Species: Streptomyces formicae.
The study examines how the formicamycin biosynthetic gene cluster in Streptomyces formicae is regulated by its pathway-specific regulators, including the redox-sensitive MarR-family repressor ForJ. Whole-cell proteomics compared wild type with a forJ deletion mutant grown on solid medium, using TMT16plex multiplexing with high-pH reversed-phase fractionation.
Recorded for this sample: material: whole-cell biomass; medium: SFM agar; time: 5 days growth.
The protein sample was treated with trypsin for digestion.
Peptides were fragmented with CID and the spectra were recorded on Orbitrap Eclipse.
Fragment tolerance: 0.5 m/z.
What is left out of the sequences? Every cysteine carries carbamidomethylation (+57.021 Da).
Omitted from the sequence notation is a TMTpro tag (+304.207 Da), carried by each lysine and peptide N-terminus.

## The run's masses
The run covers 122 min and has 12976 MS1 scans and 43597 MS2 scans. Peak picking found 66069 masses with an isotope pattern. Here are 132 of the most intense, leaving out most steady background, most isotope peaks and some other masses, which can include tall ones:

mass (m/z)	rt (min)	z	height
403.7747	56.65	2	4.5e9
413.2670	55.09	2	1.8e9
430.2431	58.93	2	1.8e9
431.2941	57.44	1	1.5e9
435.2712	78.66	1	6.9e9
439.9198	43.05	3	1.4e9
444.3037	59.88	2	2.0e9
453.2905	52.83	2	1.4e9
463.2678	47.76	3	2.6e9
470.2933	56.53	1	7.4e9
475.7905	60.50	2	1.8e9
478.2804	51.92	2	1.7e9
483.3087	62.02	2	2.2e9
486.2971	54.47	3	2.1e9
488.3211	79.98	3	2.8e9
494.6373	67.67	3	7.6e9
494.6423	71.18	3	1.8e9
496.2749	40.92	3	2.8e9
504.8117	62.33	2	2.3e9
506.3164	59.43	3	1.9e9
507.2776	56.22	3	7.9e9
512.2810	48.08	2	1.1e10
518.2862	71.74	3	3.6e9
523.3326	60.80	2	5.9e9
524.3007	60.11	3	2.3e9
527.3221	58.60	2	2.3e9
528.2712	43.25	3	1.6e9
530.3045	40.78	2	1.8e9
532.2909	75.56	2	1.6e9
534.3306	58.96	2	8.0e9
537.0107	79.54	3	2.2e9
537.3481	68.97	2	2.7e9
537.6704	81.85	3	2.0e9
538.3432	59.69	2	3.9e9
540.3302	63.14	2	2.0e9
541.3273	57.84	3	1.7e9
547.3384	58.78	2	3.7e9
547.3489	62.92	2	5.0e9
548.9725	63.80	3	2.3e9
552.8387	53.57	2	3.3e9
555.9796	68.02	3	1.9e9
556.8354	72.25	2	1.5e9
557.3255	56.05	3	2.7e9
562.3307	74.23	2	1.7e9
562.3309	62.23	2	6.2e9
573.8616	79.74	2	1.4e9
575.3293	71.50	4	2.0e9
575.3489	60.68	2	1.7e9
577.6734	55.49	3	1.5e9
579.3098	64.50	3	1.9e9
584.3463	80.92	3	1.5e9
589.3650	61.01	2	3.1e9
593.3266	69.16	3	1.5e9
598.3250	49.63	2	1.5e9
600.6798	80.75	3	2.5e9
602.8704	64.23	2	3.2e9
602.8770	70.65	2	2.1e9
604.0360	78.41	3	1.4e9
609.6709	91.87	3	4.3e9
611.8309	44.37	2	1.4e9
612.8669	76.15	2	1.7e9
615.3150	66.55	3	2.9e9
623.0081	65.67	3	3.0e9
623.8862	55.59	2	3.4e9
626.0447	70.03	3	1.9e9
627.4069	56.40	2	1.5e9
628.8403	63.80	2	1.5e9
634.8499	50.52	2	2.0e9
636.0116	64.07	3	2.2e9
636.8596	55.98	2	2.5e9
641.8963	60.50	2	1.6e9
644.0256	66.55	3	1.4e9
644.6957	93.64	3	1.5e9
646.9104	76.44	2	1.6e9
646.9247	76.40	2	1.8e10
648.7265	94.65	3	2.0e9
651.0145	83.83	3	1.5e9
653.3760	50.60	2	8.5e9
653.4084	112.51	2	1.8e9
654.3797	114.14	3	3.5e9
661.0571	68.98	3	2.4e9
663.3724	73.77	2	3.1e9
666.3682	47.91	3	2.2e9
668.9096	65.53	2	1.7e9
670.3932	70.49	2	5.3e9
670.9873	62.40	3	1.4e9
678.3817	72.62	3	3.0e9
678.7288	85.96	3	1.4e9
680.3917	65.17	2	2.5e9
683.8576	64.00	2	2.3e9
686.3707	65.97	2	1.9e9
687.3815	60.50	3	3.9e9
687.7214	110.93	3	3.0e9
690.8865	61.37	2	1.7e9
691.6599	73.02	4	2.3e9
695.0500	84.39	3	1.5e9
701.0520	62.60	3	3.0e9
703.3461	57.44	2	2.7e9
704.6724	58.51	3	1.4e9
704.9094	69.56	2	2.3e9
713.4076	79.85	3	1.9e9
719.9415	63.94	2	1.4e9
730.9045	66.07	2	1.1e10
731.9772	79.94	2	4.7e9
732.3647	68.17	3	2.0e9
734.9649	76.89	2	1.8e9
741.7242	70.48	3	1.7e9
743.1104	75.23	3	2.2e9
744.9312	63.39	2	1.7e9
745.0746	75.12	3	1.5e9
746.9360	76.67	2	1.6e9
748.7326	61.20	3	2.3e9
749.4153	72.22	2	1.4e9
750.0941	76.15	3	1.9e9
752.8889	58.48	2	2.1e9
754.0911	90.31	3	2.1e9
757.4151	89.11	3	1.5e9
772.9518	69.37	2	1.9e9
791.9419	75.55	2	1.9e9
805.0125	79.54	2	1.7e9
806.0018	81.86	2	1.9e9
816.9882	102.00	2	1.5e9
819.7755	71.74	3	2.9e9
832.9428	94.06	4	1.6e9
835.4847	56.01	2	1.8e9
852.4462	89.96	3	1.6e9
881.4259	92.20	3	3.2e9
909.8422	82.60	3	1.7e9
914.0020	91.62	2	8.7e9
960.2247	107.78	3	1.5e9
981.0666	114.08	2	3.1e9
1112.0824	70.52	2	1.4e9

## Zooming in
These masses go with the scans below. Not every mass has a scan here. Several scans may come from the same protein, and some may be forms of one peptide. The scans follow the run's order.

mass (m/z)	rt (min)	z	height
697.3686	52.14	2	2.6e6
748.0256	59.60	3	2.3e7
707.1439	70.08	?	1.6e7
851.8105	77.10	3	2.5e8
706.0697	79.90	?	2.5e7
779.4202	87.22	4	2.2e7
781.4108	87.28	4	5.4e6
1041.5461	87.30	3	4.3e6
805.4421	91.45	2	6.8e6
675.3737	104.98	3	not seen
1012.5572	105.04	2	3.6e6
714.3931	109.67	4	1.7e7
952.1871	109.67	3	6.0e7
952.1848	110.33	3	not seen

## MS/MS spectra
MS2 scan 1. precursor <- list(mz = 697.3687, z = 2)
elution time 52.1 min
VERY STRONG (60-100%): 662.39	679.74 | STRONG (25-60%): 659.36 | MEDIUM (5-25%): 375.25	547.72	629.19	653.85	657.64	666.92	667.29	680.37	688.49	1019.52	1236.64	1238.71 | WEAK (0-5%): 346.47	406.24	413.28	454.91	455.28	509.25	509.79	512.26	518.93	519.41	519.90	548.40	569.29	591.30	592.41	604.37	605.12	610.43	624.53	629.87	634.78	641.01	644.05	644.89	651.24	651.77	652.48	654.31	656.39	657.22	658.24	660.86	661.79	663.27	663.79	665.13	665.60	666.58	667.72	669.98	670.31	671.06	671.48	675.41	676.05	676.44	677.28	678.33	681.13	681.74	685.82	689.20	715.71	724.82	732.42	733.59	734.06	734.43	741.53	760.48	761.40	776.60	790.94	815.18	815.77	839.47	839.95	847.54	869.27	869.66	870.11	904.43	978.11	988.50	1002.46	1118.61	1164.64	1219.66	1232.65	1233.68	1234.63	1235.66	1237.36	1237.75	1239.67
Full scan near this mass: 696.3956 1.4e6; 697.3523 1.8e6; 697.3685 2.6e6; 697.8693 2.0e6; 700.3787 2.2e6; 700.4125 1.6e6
Matched peaks:
375.25: y3 +VTR
662.39: y6 +TAD
406.24: b1 +T
1019.52: b6
663.27: y6 iso1
Potential peptides:
1. TYYTADVTR - very strong

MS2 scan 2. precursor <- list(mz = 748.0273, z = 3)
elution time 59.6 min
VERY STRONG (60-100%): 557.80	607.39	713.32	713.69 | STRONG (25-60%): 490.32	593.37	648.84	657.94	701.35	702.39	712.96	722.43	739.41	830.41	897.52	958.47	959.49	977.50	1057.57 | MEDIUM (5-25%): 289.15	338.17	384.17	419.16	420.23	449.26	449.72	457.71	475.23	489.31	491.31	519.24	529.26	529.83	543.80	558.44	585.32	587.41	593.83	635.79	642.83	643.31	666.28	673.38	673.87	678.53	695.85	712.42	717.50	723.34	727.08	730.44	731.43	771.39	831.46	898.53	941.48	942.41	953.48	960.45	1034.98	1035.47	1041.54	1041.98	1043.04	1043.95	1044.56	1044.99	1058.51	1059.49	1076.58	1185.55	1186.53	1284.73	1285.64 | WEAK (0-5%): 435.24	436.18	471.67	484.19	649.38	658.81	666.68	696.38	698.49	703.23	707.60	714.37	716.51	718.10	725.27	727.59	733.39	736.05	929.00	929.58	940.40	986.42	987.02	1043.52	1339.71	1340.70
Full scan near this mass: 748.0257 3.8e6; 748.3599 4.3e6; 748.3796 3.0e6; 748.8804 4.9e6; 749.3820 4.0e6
Matched peaks:
338.17: y2 +YR
475.23: y3 +H
701.35: y5 +PE
830.41: y6 +E
958.47: y7 +Q
529.26: y8^2 +V
673.38: y10^2 +CQ
419.16: b1 +N
490.32: b2 +A
587.41: b3 +P
897.52: b5 +YF
1284.73: b8 +CQV
642.83: b8^2
771.39: b10^2 +QE
1034.98: b14^2
941.48: y7-17
733.39: b4-17
722.43: a4
449.26: y10^3 or b5^2
593.37: y9^2 or b7^2
1057.57: y8 or b6
1185.55: y9 or b7
491.31: b2 iso1
702.39: y5 iso1
831.46: y6 iso1
898.53: b5 iso1
942.41: y7-17 iso1
1285.64: b8 iso1
Potential peptides:
1. NAPYFCQVQEPEHYR - very strong

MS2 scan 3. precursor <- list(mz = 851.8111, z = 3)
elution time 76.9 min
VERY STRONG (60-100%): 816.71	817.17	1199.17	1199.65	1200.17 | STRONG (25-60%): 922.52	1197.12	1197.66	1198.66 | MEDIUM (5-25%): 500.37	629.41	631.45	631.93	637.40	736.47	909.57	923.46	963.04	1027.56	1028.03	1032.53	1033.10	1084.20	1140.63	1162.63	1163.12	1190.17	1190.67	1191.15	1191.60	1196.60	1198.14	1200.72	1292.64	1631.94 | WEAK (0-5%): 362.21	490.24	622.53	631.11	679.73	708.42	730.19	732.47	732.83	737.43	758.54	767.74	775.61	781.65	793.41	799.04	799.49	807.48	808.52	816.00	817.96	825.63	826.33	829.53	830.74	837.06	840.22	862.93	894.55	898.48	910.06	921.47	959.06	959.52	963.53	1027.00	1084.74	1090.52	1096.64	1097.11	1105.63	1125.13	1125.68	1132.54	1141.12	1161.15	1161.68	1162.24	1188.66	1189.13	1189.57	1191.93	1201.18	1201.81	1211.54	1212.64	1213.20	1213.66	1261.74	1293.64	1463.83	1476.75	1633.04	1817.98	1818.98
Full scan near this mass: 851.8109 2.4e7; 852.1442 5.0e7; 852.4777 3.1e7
Matched peaks:
500.37: y4
629.41: y5 +E
829.53: y7 +AE
1261.74: y8 +K
631.45: y8^2
1463.83: y10 +SD
732.47: y10^2
1631.94: y12 +PA
816.71: y12^2
1817.98: y14 +GE
909.57: y14^2
959.06: y15^2 +V
1032.53: y16^2 +F
1096.64: y17^2 +Q
362.21: b1 +G
490.24: b2 +Q
637.40: b3 +F
736.47: b4 +V
793.41: b5 +G
922.52: b6 +E
1090.52: b8 +PA
1292.64: b10 +SD
963.04: b13^2 +KAE
1027.56: b14^2 +E
1084.20: b15^2 +L
1140.63: b16^2 +L
1190.17: b17^2 +V
807.48: y12-18^2
708.42: a4
737.43: b4 iso1
923.46: b6 iso1
1293.64: b10 iso1
1633.04: y12 iso1
1818.98: y14 iso1
Potential peptides:
1. GQFVGEPASDKAEELLVR - very strong

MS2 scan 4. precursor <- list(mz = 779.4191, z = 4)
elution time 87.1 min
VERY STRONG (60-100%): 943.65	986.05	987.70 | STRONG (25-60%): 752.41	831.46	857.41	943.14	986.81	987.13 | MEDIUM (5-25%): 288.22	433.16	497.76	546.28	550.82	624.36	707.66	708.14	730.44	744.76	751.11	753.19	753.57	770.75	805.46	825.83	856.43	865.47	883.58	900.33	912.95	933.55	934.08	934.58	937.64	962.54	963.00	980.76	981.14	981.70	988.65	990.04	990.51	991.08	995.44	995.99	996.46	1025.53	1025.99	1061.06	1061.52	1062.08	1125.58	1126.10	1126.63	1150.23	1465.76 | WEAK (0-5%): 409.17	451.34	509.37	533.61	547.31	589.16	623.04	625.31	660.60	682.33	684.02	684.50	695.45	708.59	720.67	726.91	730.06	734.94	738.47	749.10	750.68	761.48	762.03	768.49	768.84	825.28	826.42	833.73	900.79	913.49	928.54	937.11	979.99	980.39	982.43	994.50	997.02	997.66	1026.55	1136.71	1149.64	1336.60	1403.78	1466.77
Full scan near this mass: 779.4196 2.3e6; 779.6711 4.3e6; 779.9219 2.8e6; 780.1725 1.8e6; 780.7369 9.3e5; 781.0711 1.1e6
Matched peaks:
288.22: y2 +LR
546.28: y4 +EE
550.82: y11^3
933.55: y13^2 +TD
1025.99: y15^2 +AL
1061.06: y16^2 +A
1125.58: y17^2 +E
751.11: y17^3
831.46: y20^3 +AGI
624.36: b3 +GFD
695.45: b4 +A
752.41: b5 +G
865.47: b6 +I
994.50: b7 +E
1136.71: b9 +AA
1465.76: b12 +LTD
1149.64: b17^2
857.41: b19^3 +RD
900.33: b20^3 +E
943.65: b21^3 +E
981.14: b22^3 or y14-18^2
990.04: y14^2 or b14-18^2
547.31: y4 iso1
625.31: b3 iso1
1466.77: b12 iso1
Potential peptides:
1. GFDAGIEAALTDKVTAERDEELR - very strong

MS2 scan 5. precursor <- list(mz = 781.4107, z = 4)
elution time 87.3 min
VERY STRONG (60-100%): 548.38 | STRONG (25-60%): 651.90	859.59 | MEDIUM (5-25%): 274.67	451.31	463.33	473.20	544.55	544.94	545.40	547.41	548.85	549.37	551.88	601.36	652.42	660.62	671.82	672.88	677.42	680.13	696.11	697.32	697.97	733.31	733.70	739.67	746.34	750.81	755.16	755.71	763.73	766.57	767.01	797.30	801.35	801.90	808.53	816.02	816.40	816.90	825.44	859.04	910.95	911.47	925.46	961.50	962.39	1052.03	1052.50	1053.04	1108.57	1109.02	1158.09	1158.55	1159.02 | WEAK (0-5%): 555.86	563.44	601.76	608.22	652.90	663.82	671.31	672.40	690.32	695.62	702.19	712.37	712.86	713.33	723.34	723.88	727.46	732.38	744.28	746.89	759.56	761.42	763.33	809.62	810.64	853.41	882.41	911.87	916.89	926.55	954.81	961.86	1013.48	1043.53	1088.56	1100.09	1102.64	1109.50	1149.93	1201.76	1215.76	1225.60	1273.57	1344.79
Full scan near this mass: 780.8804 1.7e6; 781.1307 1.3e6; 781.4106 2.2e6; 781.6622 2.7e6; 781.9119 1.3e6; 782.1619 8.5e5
Matched peaks:
451.31: y1 +K
548.38: y2 +P
677.42: y3 +E
808.53: y4 +M
463.33: b2 +AS
925.46: b6
1088.56: b7 +Y
544.94: b7^2
1201.76: b8 +L
601.36: b8^2
651.90: b9^2 +T
1052.50: b17^2
1108.57: b18^2 +L
1158.55: b19^2 or y8-18
809.62: y4 iso1
926.55: b6 iso1
Potential peptides:
1. ASVEYAYLTGNQTEDGVLVMEPK - very strong

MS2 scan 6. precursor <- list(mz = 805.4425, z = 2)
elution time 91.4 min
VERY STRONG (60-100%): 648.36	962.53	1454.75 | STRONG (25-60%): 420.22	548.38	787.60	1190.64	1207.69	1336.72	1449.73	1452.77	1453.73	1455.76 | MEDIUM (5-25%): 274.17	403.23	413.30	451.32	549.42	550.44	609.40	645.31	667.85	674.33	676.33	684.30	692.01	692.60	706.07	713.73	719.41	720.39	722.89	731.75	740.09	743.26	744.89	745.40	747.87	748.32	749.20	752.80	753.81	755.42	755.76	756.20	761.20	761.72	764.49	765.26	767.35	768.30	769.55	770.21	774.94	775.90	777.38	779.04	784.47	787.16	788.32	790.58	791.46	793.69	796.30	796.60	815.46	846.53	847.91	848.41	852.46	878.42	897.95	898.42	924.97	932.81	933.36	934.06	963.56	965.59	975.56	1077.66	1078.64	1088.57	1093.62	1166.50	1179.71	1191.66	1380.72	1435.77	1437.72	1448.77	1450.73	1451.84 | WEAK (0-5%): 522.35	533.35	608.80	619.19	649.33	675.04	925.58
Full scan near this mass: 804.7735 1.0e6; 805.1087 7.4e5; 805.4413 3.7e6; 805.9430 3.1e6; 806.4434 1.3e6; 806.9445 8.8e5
Matched peaks:
274.17: y2 +VR
403.23: y3 +E
645.31: y5 +IE
815.46: y7 +GL
962.53: y8 +F
1077.66: y9 +D
1190.64: y10 +L
420.22: b1 +D
533.35: b2 +L
648.36: b3 +D
852.46: b5 +FG
965.59: b6 +L
1078.64: b7 +I
1207.69: b8 +E
1336.72: b9 +E
1435.77: b10 +V
777.38: b4-18
767.35: a4
1179.71: a8
796.60: prec-18^2
649.33: b3 iso1
963.56: y8 iso1
1191.66: y10 iso1
Potential peptides:
1. DLDFGLIEEVR - very strong

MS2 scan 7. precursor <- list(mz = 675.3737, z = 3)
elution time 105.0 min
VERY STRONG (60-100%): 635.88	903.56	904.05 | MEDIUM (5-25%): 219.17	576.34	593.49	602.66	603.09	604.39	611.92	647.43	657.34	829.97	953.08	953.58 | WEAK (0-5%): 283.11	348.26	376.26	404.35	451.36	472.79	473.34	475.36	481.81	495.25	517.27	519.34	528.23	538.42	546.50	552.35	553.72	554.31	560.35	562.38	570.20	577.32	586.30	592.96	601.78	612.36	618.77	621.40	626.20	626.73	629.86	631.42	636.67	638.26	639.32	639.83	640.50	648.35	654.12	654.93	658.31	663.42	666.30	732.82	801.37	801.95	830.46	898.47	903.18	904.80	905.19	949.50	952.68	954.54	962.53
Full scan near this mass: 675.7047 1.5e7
Matched peaks:
219.17: y2 +VT
475.36: y8^2
538.42: b8^2
611.92: b9^2 +F
801.37: b12^2 +LEH
829.97: b13^2 +G
903.56: b14^2 +F
953.08: b15^2 +V
603.09: b9-18^2
Potential peptides:
1. ISDIATGLFLEHGFVT - very strong

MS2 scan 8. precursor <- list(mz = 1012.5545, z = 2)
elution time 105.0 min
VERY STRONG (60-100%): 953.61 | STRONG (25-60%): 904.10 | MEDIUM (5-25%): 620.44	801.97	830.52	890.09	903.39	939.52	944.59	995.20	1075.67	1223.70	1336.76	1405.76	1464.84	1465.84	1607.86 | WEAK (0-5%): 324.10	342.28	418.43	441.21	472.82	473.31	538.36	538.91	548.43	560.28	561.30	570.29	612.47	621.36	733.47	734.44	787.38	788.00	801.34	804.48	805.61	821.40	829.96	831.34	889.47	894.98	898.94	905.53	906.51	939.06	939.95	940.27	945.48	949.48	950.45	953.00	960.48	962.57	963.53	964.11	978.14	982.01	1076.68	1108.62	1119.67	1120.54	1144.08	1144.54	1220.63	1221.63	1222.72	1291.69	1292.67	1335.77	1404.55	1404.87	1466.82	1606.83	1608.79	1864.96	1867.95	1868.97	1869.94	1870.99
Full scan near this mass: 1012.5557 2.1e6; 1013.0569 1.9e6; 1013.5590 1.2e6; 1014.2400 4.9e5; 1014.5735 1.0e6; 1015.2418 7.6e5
Matched peaks:
560.28: y5
418.43: b1 +I
620.44: b3 +SD
733.47: b4 +I
804.48: b5 +A
905.53: b6 +T
962.57: b7 +G
1075.67: b8 +L
1222.72: b9 +F
1335.77: b10 +L
1464.84: b11 +E
829.96: b13^2 +HG
953.00: b15^2 +FV
944.59: b7-18
561.30: y5 iso1
621.36: b3 iso1
734.44: b4 iso1
906.51: b6 iso1
945.48: b7-18 iso1
963.53: b7 iso1
Potential peptides:
1. ISDIATGLFLEHGFVT - very strong

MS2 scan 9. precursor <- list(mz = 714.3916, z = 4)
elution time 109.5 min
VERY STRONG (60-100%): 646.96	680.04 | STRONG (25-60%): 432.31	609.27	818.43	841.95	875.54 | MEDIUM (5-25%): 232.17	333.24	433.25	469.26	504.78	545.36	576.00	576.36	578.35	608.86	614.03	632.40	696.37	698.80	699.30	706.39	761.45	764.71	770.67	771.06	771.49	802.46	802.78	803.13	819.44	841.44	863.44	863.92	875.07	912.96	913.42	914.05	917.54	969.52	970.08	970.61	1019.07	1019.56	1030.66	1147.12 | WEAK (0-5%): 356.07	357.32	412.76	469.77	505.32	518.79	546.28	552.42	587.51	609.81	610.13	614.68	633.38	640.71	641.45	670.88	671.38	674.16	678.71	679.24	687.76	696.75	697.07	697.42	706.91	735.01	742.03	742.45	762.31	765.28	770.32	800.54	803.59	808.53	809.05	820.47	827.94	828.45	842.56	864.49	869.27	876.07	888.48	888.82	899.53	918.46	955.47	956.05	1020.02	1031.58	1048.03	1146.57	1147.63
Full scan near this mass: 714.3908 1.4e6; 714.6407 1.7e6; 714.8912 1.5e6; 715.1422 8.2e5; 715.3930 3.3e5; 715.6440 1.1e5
Matched peaks:
232.17: y2 +GR
333.24: y3 +T
432.31: y4 +V
545.36: y5 +L
632.40: y6 +S
761.45: y7 +E
818.43: y8 +G
917.54: y9 +V
1030.66: y10 +L
614.03: b9^2
827.94: b14^2
863.44: b15^2 +A
912.96: b16^2 +V
969.52: b17^2 +L
1019.07: b18^2 +V
899.53: y9-18
841.44: y18-18^2
433.25: y4 iso1
546.28: y5 iso1
633.38: y6 iso1
762.31: y7 iso1
819.44: y8 iso1
918.46: y9 iso1
1031.58: y10 iso1
Potential peptides:
1. GPHDLIAFANAGADAVLVGESLVTGR - very strong

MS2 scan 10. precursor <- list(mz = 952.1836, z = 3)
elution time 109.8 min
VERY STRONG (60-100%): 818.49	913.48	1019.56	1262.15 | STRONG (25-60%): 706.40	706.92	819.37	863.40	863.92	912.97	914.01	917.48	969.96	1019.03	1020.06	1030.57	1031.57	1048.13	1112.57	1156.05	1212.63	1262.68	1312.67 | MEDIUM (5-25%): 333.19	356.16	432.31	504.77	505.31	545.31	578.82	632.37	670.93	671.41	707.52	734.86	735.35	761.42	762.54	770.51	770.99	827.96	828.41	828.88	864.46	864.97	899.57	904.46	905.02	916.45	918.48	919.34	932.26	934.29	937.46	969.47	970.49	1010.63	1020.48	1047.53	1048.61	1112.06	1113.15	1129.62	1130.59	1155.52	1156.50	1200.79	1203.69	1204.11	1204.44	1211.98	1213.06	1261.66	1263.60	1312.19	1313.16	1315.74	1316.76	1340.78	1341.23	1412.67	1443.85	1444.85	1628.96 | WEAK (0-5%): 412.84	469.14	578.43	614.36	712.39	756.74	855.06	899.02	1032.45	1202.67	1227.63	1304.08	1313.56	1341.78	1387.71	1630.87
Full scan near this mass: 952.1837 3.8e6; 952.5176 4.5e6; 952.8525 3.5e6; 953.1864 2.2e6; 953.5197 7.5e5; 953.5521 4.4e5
The same neutral mass as scan 9, at another charge and at about the same time. Recurring here: that scan's y3, y4, y5, y6, y7, y8, y9 and y10.
Matched peaks:
333.19: y3 +TGR
432.31: y4 +V
545.31: y5 +L
632.37: y6 +S
761.42: y7 +E
818.49: y8 +G
917.48: y9 +V
1030.57: y10 +L
1129.62: y11 +V
1200.79: y12 +A
1315.74: y13 +D
1443.85: y15 +GA
1628.96: y17 +NA
1130.59: y23^2
356.16: b4^2
412.84: b5^2 +L
937.46: b6 +I
504.77: b7^2 +A
670.93: b10^2 +FAN
706.40: b11^2 +A
734.86: b12^2 +G
770.51: b13^2 +A
827.96: b14^2 +D
863.92: b15^2 +A
912.97: b16^2 +V
969.96: b17^2 +L
1019.56: b18^2 +V
1047.53: b19^2 +G
1112.06: b20^2 +E
1156.05: b21^2 +S
1212.63: b22^2 +L
1262.15: b23^2 +V
1312.67: b24^2 +T
899.57: y9-18
1340.78: b10 or b25^2
762.54: y7 iso1
819.37: y8 iso1
918.48: y9 iso1
1031.57: y10 iso1
1444.85: y15 iso1
Potential peptides:
1. GPHDLIAFANAGADAVLVGESLVTGR - very strong

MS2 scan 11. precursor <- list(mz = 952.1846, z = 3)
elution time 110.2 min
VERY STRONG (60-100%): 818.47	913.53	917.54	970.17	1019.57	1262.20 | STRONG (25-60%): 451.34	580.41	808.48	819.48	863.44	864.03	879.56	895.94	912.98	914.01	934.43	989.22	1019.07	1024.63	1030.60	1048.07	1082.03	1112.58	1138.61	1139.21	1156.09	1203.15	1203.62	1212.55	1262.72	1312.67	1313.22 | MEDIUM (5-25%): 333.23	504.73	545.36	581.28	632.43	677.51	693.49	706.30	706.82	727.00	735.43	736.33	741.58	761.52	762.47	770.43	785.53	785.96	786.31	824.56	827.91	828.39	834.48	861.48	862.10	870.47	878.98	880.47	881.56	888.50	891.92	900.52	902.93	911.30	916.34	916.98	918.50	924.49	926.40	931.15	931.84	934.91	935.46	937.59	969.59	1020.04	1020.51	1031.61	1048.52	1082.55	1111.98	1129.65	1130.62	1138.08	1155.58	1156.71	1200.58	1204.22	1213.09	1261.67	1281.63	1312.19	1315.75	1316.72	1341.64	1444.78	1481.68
Same precursor as scan 10 and at about the same time. Shared peaks include scan 10's y6, y7, y8, y9, y10, y11, y12 and y13.
Matched peaks:
333.23: y3 +TGR
545.36: y5 +LV
632.43: y6 +S
761.52: y7 +E
818.47: y8 +G
917.54: y9 +V
1030.60: y10 +L
1129.65: y11 +V
1200.58: y12 +A
1315.75: y13 +D
824.56: b5
937.59: b6 +I
770.43: b13^2
827.91: b14^2 +D
863.44: b15^2 +A
912.98: b16^2 +V
969.59: b17^2 +L
1019.07: b18^2 +V
1212.55: b22^2
1261.67: b23^2 +V
1312.67: b24^2 +T
900.52: y9-17
1112.58: b20^2 or y11-17
1155.58: b8 or b21^2
762.47: y7 iso1
819.48: y8 iso1
918.50: y9 iso1
1031.61: y10 iso1
1130.62: y11 iso1
Potential peptides:
1. GPHDLIAFANAGADAVLVGESLVTGR - very strong

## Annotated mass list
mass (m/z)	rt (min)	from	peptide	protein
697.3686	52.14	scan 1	TYYTADVTR	Xaa-Pro aminopeptidase (A0A291QC02)
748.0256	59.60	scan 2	NAPYFCQVQEPEHYR	N-carbamoylputrescine amidase / Omega amidase (Nit2-like protein) (A0A291QJ17)
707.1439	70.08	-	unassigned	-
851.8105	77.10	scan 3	GQFVGEPASDKAEELLVR	N-carbamoylputrescine amidase / Omega amidase (Nit2-like protein) (A0A291QJ17)
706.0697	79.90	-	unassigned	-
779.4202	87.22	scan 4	GFDAGIEAALTDKVTAERDEELR	Xaa-Pro aminopeptidase (A0A291QC02)
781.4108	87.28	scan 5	ASVEYAYLTGNQTEDGVLVMEPK	Xaa-Pro aminopeptidase (A0A291QC02)
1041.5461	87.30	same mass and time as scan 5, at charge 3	ASVEYAYLTGNQTEDGVLVMEPK	Xaa-Pro aminopeptidase (A0A291QC02)
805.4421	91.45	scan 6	DLDFGLIEEVR	N-carbamoylputrescine amidase / Omega amidase (Nit2-like protein) (A0A291QJ17)
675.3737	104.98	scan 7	ISDIATGLFLEHGFVT	TetR-family transcriptional regulator (A0A291QFN1)
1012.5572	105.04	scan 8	ISDIATGLFLEHGFVT	TetR-family transcriptional regulator (A0A291QFN1)
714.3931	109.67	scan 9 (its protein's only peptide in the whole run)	GPHDLIAFANAGADAVLVGESLVTGR	trpC (rests on one peptide)
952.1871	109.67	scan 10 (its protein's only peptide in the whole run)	GPHDLIAFANAGADAVLVGESLVTGR	trpC (rests on one peptide)
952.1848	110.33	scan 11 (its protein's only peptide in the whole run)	GPHDLIAFANAGADAVLVGESLVTGR	trpC (rests on one peptide)

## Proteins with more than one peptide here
- Scans 1, 4 and 5: 3 peptides of Xaa-Pro aminopeptidase (KY5_3975, A0A291QC02). These scans cover residues 95-117, 187-209 and 311-319 of its 487 residues.
- Scans 2, 3 and 6: 3 peptides of N-carbamoylputrescine amidase / Omega amidase (Nit2-like protein) (KY5_6701, A0A291QJ17). These scans cover residues 47-61 and 232-260 of its 280 residues.